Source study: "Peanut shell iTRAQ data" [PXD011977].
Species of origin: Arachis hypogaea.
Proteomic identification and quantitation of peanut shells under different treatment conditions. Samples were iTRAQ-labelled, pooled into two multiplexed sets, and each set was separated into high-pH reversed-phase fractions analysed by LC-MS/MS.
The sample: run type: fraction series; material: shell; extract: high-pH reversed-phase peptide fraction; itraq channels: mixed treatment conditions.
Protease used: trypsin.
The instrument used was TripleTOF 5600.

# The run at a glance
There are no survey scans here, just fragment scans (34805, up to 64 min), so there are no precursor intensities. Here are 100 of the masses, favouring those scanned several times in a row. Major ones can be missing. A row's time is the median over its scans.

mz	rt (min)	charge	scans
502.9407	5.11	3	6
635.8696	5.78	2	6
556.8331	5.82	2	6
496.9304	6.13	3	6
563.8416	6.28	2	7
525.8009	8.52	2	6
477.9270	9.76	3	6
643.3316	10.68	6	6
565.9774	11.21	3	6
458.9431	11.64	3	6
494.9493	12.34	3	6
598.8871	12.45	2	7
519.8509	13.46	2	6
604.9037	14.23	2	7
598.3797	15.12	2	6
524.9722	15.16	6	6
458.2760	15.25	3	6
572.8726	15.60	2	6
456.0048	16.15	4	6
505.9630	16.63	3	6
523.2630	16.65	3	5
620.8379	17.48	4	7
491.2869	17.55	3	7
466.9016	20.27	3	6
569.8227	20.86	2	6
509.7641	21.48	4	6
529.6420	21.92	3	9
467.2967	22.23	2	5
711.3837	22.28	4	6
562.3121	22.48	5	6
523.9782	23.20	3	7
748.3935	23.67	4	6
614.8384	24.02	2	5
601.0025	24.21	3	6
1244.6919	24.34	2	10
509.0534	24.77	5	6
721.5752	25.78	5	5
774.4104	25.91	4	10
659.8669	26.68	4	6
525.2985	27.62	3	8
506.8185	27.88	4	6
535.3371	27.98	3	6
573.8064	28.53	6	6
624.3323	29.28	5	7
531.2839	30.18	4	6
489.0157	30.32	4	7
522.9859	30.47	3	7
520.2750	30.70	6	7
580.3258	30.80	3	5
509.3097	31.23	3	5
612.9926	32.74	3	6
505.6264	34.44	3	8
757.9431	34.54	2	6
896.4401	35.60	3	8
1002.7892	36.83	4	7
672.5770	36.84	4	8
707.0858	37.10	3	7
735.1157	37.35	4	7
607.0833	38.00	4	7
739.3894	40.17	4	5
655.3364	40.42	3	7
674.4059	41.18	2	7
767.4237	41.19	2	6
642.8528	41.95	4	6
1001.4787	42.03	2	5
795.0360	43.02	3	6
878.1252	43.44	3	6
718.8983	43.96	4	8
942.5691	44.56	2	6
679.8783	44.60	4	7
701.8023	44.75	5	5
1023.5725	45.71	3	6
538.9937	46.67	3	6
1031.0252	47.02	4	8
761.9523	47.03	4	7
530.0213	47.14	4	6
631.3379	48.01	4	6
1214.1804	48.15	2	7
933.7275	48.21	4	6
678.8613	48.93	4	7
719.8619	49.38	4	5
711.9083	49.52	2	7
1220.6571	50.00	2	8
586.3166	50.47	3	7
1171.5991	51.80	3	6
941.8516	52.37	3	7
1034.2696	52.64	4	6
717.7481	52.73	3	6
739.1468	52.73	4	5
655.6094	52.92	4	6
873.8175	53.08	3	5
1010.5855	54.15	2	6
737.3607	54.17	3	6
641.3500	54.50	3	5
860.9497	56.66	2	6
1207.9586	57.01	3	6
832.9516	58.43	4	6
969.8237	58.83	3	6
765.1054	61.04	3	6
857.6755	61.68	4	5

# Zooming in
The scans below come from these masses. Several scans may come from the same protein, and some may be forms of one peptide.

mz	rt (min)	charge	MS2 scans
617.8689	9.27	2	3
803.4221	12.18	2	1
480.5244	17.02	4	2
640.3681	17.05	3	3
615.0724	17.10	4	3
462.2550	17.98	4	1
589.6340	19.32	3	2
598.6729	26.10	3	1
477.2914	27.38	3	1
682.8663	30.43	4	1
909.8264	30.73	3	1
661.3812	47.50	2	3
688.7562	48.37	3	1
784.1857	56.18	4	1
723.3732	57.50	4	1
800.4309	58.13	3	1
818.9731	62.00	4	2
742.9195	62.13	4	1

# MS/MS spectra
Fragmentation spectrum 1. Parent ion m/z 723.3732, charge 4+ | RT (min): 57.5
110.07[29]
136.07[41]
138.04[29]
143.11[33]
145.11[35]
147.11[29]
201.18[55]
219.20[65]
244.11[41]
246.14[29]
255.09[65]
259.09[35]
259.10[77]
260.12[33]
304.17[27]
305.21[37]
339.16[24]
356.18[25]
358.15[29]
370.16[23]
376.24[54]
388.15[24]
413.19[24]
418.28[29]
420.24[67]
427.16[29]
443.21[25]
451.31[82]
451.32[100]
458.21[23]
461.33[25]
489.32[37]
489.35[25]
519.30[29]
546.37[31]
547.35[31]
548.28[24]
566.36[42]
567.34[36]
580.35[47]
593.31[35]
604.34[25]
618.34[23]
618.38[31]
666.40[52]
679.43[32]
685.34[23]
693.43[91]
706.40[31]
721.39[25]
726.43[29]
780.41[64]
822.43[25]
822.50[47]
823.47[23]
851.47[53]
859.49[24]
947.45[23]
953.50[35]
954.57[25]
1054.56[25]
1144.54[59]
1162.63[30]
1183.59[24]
Marked peaks: 305.21 -> cleaved tag, 376.24 -> b1, 451.32 -> y1, 693.43 -> b4, 851.47 -> y5, 953.50 -> b6, 1054.56 -> b7, 1183.59 -> b8
Proposed peptides:
1) [+304.2054]-ALGFEMTEEQINQMIADVDK[+304.2054]: 0.75

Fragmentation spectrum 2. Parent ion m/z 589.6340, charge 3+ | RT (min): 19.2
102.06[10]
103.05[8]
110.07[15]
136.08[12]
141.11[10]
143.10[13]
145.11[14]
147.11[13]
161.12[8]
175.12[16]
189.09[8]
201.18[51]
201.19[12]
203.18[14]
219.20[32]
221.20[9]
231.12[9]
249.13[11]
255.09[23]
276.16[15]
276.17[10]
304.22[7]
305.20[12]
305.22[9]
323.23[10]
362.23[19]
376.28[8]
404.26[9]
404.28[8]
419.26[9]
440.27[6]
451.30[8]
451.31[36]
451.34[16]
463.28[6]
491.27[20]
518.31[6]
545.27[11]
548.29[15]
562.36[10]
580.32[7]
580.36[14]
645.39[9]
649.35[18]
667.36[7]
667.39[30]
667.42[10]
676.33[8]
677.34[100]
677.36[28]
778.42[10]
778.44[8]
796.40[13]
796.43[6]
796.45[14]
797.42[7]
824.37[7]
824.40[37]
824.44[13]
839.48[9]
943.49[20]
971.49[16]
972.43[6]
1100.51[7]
Marked peaks: 362.23 -> b1, 451.31 -> y1, 463.28 -> a2, 491.27 -> b2, 548.29 -> b3, 580.36 -> y2, 667.39 -> y3, 677.34 -> b4, 778.42 -> y4-H2O, 796.43 -> y4, 824.40 -> b5, 943.49 -> y5, 1100.51 -> b7
Proposed peptides:
1) [+304.2054]-GEGEFFESEK[+304.2054]: 0.99

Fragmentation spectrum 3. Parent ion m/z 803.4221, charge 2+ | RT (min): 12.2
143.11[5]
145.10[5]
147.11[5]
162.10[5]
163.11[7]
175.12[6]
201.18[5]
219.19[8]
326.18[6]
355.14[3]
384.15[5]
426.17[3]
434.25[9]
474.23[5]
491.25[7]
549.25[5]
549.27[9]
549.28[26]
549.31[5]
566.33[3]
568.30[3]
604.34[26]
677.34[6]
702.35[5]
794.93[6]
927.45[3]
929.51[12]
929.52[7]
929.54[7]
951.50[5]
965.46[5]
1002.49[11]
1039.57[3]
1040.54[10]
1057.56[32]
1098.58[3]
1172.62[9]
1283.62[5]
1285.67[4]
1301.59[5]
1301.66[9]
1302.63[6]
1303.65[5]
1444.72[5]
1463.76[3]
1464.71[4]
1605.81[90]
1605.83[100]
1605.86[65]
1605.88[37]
Marked peaks: 175.12 -> y1, 434.25 -> b1, 474.23 -> y4-NH3, 491.25 -> y4, 549.28 -> b2, 604.34 -> y5, 677.34 -> b3, 702.35 -> y6-NH3, 929.51 -> y8, 1002.49 -> b6, 1039.57 -> y9-H2O, 1040.54 -> y9-NH3, 1057.56 -> y9, 1098.58 -> b7-NH3, 1605.83 -> parent
Proposed peptides:
1) [+304.2054]-EDQPLDINTTR: 0.90

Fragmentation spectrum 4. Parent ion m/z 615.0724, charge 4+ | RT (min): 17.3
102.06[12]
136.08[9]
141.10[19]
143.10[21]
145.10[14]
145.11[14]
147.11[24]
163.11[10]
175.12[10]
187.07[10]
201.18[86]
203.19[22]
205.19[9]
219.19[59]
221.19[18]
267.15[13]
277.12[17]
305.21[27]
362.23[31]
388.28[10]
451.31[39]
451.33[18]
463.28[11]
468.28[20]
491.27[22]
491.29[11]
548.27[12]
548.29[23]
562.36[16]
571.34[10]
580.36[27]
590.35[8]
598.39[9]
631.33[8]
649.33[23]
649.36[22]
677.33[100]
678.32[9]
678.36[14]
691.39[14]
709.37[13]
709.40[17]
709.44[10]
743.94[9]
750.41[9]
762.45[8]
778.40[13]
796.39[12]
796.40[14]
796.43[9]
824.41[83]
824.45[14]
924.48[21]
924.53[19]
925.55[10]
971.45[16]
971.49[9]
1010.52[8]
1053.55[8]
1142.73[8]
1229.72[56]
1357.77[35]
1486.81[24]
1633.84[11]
Against scan 2, this peptide measures about 690.38 Da heavier. Shared peaks include scan 2's b1, b2, b3, b4, b5, y1 and y2. Shifted by that mass: that scan's y3 to 1357.77 (y6 here), y4 to 1486.81 (y7 here).
Marked peaks: 362.23 -> b1, 451.31 -> y1, 463.28 -> a2, 491.27 -> b2, 548.29 -> b3, 562.36 -> y2-H2O, 571.34 -> y4++, 580.36 -> y2, 677.33 -> b4, 691.39 -> y3-H2O, 709.40 -> y3, 796.40 -> a5, 824.41 -> b5, 971.49 -> b6, 1357.77 -> y6, 1486.81 -> y7
Proposed peptides:
1) [+304.2054]-GEGEFFESEK[+304.2054]EEK[+304.2054]: 0.99

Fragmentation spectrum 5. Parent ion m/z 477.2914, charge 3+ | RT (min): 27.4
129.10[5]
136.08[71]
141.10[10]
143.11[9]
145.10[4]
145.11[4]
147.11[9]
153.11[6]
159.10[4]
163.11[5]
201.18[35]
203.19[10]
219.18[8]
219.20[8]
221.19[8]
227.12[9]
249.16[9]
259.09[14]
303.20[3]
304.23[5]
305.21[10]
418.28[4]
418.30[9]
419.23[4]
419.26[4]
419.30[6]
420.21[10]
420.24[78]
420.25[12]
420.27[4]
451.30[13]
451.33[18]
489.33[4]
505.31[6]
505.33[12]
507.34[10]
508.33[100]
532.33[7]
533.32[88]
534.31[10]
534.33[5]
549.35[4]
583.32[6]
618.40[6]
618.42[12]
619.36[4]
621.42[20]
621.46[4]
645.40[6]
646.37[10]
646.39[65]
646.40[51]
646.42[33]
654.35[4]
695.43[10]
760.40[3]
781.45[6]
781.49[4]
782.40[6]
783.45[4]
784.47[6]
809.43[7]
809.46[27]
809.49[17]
Marked peaks: 136.08 -> imm. Y, 305.21 -> cleaved tag, 420.24 -> b1, 451.33 -> y1, 505.33 -> a2, 508.33 -> y2, 533.32 -> b2, 618.42 -> a3, 621.42 -> y3, 646.40 -> b3, 784.47 -> y4, 809.46 -> b4
Proposed peptides:
1) [+304.2054]-DLLYIGK[+304.2054]: 0.85

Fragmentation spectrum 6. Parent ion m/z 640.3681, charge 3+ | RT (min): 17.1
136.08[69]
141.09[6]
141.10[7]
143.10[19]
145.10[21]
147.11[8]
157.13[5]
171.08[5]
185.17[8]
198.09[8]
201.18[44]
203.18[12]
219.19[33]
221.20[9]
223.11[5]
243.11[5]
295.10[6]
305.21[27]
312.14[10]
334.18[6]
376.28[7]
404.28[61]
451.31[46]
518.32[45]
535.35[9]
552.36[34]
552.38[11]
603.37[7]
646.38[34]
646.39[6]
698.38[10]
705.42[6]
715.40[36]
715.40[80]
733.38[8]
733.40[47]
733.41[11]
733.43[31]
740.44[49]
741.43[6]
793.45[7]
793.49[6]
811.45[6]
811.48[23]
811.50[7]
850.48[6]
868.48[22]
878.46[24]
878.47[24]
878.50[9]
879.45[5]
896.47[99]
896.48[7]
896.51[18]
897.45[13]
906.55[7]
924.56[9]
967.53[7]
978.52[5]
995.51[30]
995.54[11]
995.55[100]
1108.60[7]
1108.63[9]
Marked peaks: 136.08 -> imm. Y, 243.11 -> int. NQ, 305.21 -> cleaved tag, 376.28 -> a1, 404.28 -> b1, 451.31 -> y1, 518.32 -> b2, 552.36 -> y2, 646.38 -> b3, 705.42 -> a4, 715.40 -> b4-H2O, 733.41 -> b4, 740.44 -> y4, 811.48 -> y5, 868.48 -> a5, 878.47 -> b5-H2O, 879.45 -> b5-NH3, 896.48 -> b5, 906.55 -> y6-H2O, 924.56 -> y6, 978.52 -> b6-NH3, 995.54 -> b6, 1108.63 -> b7
Proposed peptides:
1) [+304.2054]-VNQSYVIATSTK[+304.2054]: 0.99

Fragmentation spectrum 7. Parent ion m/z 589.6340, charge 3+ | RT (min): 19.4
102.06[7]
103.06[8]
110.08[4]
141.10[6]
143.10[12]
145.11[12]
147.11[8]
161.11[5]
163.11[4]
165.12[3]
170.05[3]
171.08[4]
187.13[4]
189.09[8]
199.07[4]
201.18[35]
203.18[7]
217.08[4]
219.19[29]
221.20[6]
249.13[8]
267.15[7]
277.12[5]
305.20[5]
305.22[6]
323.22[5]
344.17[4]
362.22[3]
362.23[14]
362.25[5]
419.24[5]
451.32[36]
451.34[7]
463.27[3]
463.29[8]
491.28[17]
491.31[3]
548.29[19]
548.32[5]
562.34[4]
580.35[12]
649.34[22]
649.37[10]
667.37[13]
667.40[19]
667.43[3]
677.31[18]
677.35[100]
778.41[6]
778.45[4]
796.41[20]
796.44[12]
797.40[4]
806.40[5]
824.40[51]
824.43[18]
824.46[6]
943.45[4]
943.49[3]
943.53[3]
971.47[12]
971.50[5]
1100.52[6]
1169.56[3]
Same precursor as scan 2 and at about the same time. Recurring here: that scan's b4, b5, b7, y1, y2, y3, y4 and y5.
Marked peaks: 199.07 -> int. ES-H2O, 217.08 -> int. ES, 362.23 -> b1, 451.32 -> y1, 463.29 -> a2, 491.28 -> b2, 548.29 -> b3, 562.34 -> y2-H2O, 580.35 -> y2, 649.37 -> y3-H2O, 667.40 -> y3, 677.35 -> b4, 778.41 -> y4-H2O, 796.41 -> a5, 796.44 -> y4, 806.40 -> b5-H2O, 824.40 -> b5, 943.49 -> y5, 971.47 -> b6, 1100.52 -> b7, 1169.56 -> b8-H2O
Proposed peptides:
1) [+304.2054]-GEGEFFESEK[+304.2054]: 0.99

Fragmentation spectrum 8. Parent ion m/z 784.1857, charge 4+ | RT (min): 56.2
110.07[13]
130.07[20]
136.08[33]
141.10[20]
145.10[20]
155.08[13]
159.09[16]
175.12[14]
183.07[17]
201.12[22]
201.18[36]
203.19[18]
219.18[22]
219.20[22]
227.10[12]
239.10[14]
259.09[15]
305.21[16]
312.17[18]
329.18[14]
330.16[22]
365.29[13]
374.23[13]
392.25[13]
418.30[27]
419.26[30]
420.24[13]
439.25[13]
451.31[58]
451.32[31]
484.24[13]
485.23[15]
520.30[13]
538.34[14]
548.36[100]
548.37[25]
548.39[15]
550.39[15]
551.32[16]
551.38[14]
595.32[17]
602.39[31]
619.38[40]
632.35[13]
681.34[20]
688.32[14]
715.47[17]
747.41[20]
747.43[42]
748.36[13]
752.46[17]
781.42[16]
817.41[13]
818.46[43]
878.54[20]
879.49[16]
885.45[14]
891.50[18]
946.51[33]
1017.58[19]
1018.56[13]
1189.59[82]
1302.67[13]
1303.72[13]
Marked peaks: 305.21 -> cleaved tag, 329.18 -> int. TVQ, 419.26 -> b1, 451.32 -> y1, 520.30 -> b2, 548.37 -> y2, 619.38 -> b3, 632.35 -> y10++, 747.43 -> b4, 752.46 -> y4, 818.46 -> b5, 946.51 -> b6, 1017.58 -> b7, 1189.59 -> b9, 1302.67 -> b10
Proposed peptides:
1) [+304.2054]-NTVQAQAGDIIQILTPGGGGWGFPK[+304.2054]: 0.99

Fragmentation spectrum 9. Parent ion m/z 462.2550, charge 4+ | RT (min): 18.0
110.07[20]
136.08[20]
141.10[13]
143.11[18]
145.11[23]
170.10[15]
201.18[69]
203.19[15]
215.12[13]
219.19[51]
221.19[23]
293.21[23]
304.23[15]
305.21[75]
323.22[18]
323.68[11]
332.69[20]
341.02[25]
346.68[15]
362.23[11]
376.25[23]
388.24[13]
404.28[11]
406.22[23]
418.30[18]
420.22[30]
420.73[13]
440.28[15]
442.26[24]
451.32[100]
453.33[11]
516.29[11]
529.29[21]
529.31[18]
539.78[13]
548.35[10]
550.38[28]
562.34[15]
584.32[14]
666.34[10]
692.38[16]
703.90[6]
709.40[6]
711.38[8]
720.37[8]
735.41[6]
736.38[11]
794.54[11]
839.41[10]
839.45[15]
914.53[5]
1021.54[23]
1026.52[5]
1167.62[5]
Marked peaks: 110.07 -> imm. H, 305.21 -> cleaved tag, 346.68 -> b3++, 420.22 -> b4++, 442.26 -> b1, 451.32 -> y1, 529.31 -> b2, 539.78 -> b7-H2O++, 550.38 -> y2, 584.32 -> b8++, 692.38 -> b3, 839.45 -> b4, 1021.54 -> b6-H2O, 1167.62 -> b8
Proposed peptides:
1) [+304.2054]-HSYFLSGAEVK[+304.2054]: 0.99

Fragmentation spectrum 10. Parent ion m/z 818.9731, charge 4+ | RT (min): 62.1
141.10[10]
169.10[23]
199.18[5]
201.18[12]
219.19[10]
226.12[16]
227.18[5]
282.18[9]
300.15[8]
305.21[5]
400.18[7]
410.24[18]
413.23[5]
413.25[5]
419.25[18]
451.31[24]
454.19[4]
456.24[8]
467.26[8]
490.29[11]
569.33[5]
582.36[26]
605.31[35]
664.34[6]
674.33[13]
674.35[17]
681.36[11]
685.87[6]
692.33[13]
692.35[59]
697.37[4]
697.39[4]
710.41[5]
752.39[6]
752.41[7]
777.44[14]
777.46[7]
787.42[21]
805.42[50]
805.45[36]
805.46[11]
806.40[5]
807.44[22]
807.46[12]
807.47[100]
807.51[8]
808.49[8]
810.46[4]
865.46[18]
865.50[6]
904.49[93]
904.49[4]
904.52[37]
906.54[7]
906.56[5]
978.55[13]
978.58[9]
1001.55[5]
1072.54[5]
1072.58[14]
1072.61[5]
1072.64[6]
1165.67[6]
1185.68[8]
Marked peaks: 141.10 -> int. PA-CO, 169.10 -> int. PA, 199.18 -> int. LI-CO, 226.12 -> int. PQ, 227.18 -> int. LI, 282.18 -> int. PAI, 300.15 -> int. DAL, 305.21 -> cleaved tag, 410.24 -> int. PAIQ, 419.25 -> b1, 451.31 -> y1, 467.26 -> int. PAIQG, 490.29 -> b2, 582.36 -> y2, 605.31 -> b3, 674.35 -> b4-H2O, 692.35 -> b4, 710.41 -> y3, 777.44 -> a5, 787.42 -> b5-H2O, 805.45 -> b5, 807.47 -> y4, 904.49 -> b6, 906.54 -> y5, 1001.55 -> b7, 1072.58 -> b8, 1165.67 -> y8, 1185.68 -> b9
Proposed peptides:
1) [+304.2054]-NADSIVPAIQGVDALIILTSAVPQMK[+304.2054]: 0.99

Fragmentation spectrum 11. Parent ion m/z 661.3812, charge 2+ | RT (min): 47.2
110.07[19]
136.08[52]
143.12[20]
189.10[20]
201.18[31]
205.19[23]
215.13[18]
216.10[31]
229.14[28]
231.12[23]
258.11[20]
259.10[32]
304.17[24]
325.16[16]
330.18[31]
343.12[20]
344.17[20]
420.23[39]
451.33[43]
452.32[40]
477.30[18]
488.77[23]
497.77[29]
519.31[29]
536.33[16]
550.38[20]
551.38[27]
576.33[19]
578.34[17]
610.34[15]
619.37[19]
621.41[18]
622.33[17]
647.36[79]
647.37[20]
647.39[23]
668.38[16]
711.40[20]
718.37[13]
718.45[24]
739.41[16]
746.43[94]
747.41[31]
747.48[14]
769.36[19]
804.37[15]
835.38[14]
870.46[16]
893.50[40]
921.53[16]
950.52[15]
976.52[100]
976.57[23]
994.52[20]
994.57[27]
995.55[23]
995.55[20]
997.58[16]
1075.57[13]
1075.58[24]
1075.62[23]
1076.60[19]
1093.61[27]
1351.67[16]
Marked peaks: 420.23 -> b1, 519.31 -> b2, 576.33 -> y5, 619.37 -> a3, 647.37 -> b3, 746.43 -> b4, 893.50 -> b5, 976.52 -> b6-H2O, 994.57 -> b6, 1075.62 -> b7-H2O, 1076.60 -> b7-NH3, 1093.61 -> b7
Proposed peptides:
1) [+304.2054]-DVQVFTVLP: 0.99

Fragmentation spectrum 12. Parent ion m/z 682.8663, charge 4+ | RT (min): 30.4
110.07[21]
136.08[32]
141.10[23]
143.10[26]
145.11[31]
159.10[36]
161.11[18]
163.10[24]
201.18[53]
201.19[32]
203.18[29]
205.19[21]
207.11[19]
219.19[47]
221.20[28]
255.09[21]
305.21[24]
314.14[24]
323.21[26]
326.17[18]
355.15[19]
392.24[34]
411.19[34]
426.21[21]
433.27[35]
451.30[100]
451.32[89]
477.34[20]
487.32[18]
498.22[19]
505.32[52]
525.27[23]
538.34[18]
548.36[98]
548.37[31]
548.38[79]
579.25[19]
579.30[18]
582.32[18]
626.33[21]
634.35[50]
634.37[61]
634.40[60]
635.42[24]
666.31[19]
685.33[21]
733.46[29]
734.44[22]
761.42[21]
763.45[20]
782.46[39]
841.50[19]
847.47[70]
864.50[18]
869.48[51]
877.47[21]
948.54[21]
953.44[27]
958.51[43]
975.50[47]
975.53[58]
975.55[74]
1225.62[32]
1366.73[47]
Marked peaks: 305.21 -> cleaved tag, 392.24 -> b1, 451.32 -> y1, 477.34 -> a2, 487.32 -> b2-H2O, 505.32 -> b2, 548.37 -> y2, 634.37 -> b3, 782.46 -> y4, 847.47 -> b5, 869.48 -> y5, 958.51 -> b6-NH3, 975.55 -> b6
Proposed peptides:
1) [+304.2054]-SIEVNQPPTDSVSSLSFSPK[+304.2054] selected as M+1: 0.90

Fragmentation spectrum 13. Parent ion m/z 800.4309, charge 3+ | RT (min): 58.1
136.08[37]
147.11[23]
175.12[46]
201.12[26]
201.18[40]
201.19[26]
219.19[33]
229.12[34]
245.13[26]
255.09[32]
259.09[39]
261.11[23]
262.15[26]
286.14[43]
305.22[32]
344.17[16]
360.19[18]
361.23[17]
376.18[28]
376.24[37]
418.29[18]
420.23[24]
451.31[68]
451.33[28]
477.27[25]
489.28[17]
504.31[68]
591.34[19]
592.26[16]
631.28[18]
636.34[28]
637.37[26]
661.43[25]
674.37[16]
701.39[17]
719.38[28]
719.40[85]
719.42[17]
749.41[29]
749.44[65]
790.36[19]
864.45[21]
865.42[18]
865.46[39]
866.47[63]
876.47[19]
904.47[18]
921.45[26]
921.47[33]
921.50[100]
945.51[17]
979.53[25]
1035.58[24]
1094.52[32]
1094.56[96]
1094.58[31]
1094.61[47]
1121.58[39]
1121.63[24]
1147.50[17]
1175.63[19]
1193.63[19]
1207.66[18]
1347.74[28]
Marked peaks: 175.12 -> y1, 245.13 -> y2-NH3, 262.15 -> y2, 361.23 -> y3, 376.24 -> b1, 489.28 -> y4, 504.31 -> b2, 591.34 -> b3, 636.34 -> y5, 701.39 -> b4-H2O, 719.40 -> b4, 749.44 -> y6, 864.45 -> y7, 866.47 -> b5, 904.47 -> y8-NH3, 921.47 -> y8, 979.53 -> b6, 1094.58 -> b7, 1121.58 -> y10, 1207.66 -> b8, 1347.74 -> b10-H2O
Proposed peptides:
1) [+304.2054]-AQSQFLDLASIGDLFQVSR: 0.99

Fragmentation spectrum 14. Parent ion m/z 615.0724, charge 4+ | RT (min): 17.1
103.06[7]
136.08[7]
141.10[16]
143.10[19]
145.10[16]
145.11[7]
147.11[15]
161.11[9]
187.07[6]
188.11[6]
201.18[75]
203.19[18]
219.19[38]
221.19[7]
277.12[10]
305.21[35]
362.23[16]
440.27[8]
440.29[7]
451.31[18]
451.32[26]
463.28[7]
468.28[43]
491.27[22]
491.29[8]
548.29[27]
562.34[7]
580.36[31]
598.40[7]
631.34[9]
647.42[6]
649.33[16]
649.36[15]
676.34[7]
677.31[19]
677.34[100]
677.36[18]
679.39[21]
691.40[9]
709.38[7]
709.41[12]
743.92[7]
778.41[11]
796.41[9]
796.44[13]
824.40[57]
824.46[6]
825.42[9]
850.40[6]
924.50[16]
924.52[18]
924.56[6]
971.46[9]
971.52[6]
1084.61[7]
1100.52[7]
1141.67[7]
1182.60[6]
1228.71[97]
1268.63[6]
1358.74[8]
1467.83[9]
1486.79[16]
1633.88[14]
Same precursor as scan 4 and at about the same time. The peaks in common include that scan's b2, b3, b4, b5, y1, y2, y3 and y7.
Marked peaks: 305.21 -> cleaved tag, 362.23 -> b1, 451.32 -> y1, 463.28 -> a2, 491.27 -> b2, 548.29 -> b3, 562.34 -> y2-H2O, 580.36 -> y2, 677.34 -> b4, 679.39 -> y6++, 691.40 -> y3-H2O, 709.41 -> y3, 743.92 -> y7++, 796.41 -> a5, 824.40 -> b5, 971.46 -> b6, 1100.52 -> b7, 1486.79 -> y7, 1633.88 -> y8
Proposed peptides:
1) [+304.2054]-GEGEFFESEK[+304.2054]EEK[+304.2054]: 0.99

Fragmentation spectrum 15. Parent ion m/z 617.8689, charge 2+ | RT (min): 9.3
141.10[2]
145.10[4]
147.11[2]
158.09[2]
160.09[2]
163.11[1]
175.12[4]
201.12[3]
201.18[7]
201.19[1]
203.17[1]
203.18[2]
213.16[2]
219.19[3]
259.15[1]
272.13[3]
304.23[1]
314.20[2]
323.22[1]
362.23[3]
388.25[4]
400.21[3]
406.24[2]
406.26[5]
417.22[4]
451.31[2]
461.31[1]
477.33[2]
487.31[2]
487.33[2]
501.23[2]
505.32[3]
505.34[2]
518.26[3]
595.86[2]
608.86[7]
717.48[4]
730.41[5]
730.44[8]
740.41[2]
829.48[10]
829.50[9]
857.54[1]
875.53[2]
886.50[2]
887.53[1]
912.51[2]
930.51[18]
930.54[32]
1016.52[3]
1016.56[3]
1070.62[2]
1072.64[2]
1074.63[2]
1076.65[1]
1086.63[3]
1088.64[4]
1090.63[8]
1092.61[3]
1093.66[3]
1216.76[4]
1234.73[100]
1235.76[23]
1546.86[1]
Marked peaks: 158.09 -> y1-NH3, 175.12 -> y1, 272.13 -> y3-NH3, 406.24 -> y9-H2O++, 406.26 -> b1, 417.22 -> y5, 477.33 -> a2, 487.33 -> b2-H2O, 501.23 -> y6-NH3, 505.32 -> b2, 518.26 -> y6, 608.86 -> parent-H2O++, 717.48 -> b4, 730.41 -> y8, 829.48 -> y9, 857.54 -> b6-H2O, 875.53 -> b6, 1234.73 -> parent
Proposed peptides:
1) [+304.2054]-TVIVTGAGGR: 0.50
2) [+304.2054]-TVLVTGAGGR: 0.50

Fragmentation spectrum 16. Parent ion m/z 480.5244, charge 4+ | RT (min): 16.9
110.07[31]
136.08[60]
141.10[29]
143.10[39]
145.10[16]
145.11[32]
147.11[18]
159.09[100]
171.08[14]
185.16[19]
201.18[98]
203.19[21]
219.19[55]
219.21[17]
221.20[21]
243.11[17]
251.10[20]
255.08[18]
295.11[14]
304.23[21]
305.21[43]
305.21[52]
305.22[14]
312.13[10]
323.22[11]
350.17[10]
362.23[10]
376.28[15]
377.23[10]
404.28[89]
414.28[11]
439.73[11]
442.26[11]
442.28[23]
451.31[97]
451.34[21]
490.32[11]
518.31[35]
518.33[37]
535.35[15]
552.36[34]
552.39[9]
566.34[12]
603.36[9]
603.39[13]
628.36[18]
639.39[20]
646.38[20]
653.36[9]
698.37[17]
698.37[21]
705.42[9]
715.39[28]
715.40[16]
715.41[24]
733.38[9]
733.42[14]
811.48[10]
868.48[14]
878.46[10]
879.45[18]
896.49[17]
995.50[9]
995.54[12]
The same neutral mass as scan 6, at another charge and at about the same time. Recurring here: scan 6's b2, b3, b4, b5, b6, y1, y2 and y5.
Marked peaks: 136.08 -> imm. Y, 305.21 -> cleaved tag, 350.17 -> int. SYV, 376.28 -> a1, 404.28 -> b1, 451.31 -> y1, 490.32 -> a2, 518.33 -> b2, 552.36 -> y2, 628.36 -> b3-H2O, 639.39 -> y3, 646.38 -> b3, 705.42 -> a4, 715.40 -> b4-H2O, 733.42 -> b4, 811.48 -> y5, 868.48 -> a5, 878.46 -> b5-H2O, 879.45 -> b5-NH3, 896.49 -> b5, 995.54 -> b6
Proposed peptides:
1) [+304.2054]-VNQSYVIATSTK[+304.2054]: 0.99

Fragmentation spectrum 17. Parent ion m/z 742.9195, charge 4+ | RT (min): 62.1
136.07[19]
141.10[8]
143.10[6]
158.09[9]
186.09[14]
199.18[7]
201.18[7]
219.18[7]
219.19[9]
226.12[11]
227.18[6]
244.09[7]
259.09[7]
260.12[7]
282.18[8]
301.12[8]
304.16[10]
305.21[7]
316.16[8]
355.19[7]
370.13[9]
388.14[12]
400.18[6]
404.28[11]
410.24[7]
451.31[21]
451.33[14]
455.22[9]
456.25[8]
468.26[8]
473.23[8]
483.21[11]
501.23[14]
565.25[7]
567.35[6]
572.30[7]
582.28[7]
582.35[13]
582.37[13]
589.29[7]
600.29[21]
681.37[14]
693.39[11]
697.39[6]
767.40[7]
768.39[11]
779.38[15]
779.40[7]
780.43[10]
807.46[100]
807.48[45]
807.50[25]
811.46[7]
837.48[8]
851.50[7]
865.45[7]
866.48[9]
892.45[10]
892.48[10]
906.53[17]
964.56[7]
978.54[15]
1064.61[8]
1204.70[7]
Relative to scan 10, the neutral mass is about 304.21 Da lighter. The peaks in common include that scan's y2, y4 and y5. Moved by the same mass: scan 10's b5 to 501.23.
Marked peaks: 158.09 -> a2, 186.09 -> b2, 282.18 -> int. PAI, 301.12 -> b3, 305.21 -> cleaved tag, 370.13 -> b4-H2O, 410.24 -> int. PAIQ, 483.21 -> b5-H2O, 501.23 -> b5, 582.28 -> b6-H2O, 582.37 -> y2, 600.29 -> b6, 693.39 -> y3-NH3, 768.39 -> b8, 807.48 -> y4, 906.53 -> y5, 1064.61 -> y7
Proposed peptides:
1) NADSIVPAIQGVDALIILTSAVPQMK[+304.2054]: 0.90

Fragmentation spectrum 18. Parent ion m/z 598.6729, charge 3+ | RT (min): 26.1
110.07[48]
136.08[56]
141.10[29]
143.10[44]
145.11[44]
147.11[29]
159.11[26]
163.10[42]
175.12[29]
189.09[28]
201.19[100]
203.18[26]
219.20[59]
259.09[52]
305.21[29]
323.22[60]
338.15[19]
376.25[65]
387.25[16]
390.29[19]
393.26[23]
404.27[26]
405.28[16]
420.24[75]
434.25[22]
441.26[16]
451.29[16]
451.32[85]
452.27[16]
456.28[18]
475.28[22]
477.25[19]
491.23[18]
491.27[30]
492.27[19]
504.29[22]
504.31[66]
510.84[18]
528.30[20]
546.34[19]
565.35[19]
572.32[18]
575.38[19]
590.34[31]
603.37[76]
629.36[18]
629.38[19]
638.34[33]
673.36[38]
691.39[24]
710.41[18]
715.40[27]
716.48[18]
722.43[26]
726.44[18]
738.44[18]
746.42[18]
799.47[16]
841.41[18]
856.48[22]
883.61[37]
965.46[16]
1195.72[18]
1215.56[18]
Marked peaks: 136.08 -> imm. Y, 175.12 -> y1, 376.25 -> b1, 504.31 -> b2, 572.32 -> y6, 575.38 -> a3, 603.37 -> b3, 673.36 -> y7, 965.46 -> y9
Proposed peptides:
1) [+304.2054]-AQVLIYETPSAAAR: 0.98

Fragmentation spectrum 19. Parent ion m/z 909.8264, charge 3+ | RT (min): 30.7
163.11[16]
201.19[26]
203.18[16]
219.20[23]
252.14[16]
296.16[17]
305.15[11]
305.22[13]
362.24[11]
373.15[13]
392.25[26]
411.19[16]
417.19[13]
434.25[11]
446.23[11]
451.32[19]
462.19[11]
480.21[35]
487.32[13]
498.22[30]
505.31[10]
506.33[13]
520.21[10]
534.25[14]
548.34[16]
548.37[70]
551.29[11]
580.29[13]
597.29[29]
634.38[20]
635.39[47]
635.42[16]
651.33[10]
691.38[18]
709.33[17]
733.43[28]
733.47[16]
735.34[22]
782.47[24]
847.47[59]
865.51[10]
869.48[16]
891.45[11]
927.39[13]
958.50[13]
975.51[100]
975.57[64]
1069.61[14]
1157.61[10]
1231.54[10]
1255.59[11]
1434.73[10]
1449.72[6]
Marked peaks: 296.16 -> int. PPT, 392.25 -> b1, 451.32 -> y1, 487.32 -> b2-H2O, 498.22 -> int. PPTDS, 548.37 -> y2, 597.29 -> int. PPTDSV, 634.38 -> b3, 635.39 -> y3, 733.43 -> b4, 782.47 -> y4, 847.47 -> b5, 958.50 -> b6-NH3, 1069.61 -> y7
Proposed peptides:
1) [+304.2054]-SIEVNQPPTDSVSSLSFSPK[+304.2054]: 0.90

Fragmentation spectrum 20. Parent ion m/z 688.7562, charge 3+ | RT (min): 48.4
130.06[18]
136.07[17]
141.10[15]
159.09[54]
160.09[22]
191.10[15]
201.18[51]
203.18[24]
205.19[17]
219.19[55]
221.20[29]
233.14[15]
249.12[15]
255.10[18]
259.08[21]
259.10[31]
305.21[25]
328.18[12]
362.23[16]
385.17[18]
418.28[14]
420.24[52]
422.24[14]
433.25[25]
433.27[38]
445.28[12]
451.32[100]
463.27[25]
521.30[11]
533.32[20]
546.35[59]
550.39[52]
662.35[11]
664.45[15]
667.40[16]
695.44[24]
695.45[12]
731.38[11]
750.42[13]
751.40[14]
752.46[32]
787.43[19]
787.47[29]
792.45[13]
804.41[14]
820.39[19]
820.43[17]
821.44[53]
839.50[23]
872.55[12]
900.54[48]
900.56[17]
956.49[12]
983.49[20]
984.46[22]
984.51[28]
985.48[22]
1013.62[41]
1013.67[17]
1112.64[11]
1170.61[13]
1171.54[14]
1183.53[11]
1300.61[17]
Marked peaks: 420.24 -> y5++, 433.27 -> b1, 451.32 -> y1, 546.35 -> b2, 695.44 -> y3, 752.46 -> y4, 787.47 -> b5, 839.50 -> y5, 872.55 -> a6, 900.54 -> b6, 1013.62 -> b7
Proposed peptides:
1) [+304.2054]-QLPSGLLLVSGPFK[+304.2054]: 0.99

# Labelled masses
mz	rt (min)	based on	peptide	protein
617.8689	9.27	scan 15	[+304.2054]-TVIVTGAGGR (I or L uncertain)	NAD(P)-binding domain-containing protein (A0A445DGI7)
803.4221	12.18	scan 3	[+304.2054]-EDQPLDINTTR	5-oxoprolinase (A0A444WYV4)
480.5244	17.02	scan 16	[+304.2054]-VNQSYVIATSTK[+304.2054]	60S ribosomal protein L6 (A0A444YQZ9)
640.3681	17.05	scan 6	[+304.2054]-VNQSYVIATSTK[+304.2054]	60S ribosomal protein L6 (A0A444YQZ9)
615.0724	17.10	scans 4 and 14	[+304.2054]-GEGEFFESEK[+304.2054]EEK[+304.2054]	60S ribosomal protein L6 (A0A444YQZ9)
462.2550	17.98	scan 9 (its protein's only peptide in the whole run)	[+304.2054]-HSYFLSGAEVK[+304.2054]	Pollen Ole e 1 allergen and extensin family protein (A0A445CTZ8) (rests on one peptide)
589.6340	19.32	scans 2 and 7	[+304.2054]-GEGEFFESEK[+304.2054]	60S ribosomal protein L6 (A0A444YQZ9)
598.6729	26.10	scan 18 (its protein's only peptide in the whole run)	[+304.2054]-AQVLIYETPSAAAR	NAD-dependent epimerase/dehydratase domain-containing protein (A0A444ZDF2) (rests on one peptide)
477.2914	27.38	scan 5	[+304.2054]-DLLYIGK[+304.2054]	5-oxoprolinase (A0A444WYV4)
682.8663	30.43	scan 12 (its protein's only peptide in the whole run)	[+304.2054]-SIEVNQPPTDSVSSLSFSPK[+304.2054] selected as M+1	Uncharacterized protein (A0A444WZC4) (rests on one peptide)
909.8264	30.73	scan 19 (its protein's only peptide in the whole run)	[+304.2054]-SIEVNQPPTDSVSSLSFSPK[+304.2054]	Uncharacterized protein (A0A444WZC4) (rests on one peptide)
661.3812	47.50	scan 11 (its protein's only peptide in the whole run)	[+304.2054]-DVQVFTVLP	beta-aspartyl-peptidase (A0A445CWB0) (rests on one peptide)
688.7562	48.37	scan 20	[+304.2054]-QLPSGLLLVSGPFK[+304.2054]	60S ribosomal protein L6 (A0A444YQZ9)
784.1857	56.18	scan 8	[+304.2054]-NTVQAQAGDIIQILTPGGGGWGFPK[+304.2054]	5-oxoprolinase (A0A444WYV4)
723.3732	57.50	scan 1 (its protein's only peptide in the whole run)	[+304.2054]-ALGFEMTEEQINQMIADVDK[+304.2054] (uncertain)	EF-hand domain-containing protein (A0A444WT81), if the peptide is right (rests on one peptide)
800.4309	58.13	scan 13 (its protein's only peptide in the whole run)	[+304.2054]-AQSQFLDLASIGDLFQVSR	Protein kinase domain-containing protein (A0A445AML1) (rests on one peptide)
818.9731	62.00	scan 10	[+304.2054]-NADSIVPAIQGVDALIILTSAVPQMK[+304.2054]	NAD(P)-binding domain-containing protein (A0A445DGI7)
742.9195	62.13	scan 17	NADSIVPAIQGVDALIILTSAVPQMK[+304.2054]	NAD(P)-binding domain-containing protein (A0A445DGI7)

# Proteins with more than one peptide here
- Scans 2, 4, 6, 7, 14, 16 and 20: 4 peptides of 60S ribosomal protein L6 (Ahy_B06g084108, A0A444YQZ9). These scans cover residues 113-126, 135-146 and 173-185 of its 534 residues.
- Scans 3, 5 and 8: 3 peptides of 5-oxoprolinase (Ahy_B10g101217, A0A444WYV4). These scans cover residues 108-114, 423-433 and 1247-1271 of its 1271 residues.
- Scans 10, 15 and 17: 2 peptides of NAD(P)-binding domain-containing protein (Ahy_A04g019770, A0A445DGI7). These scans cover residues 70-79 and 123-148 of its 826 residues.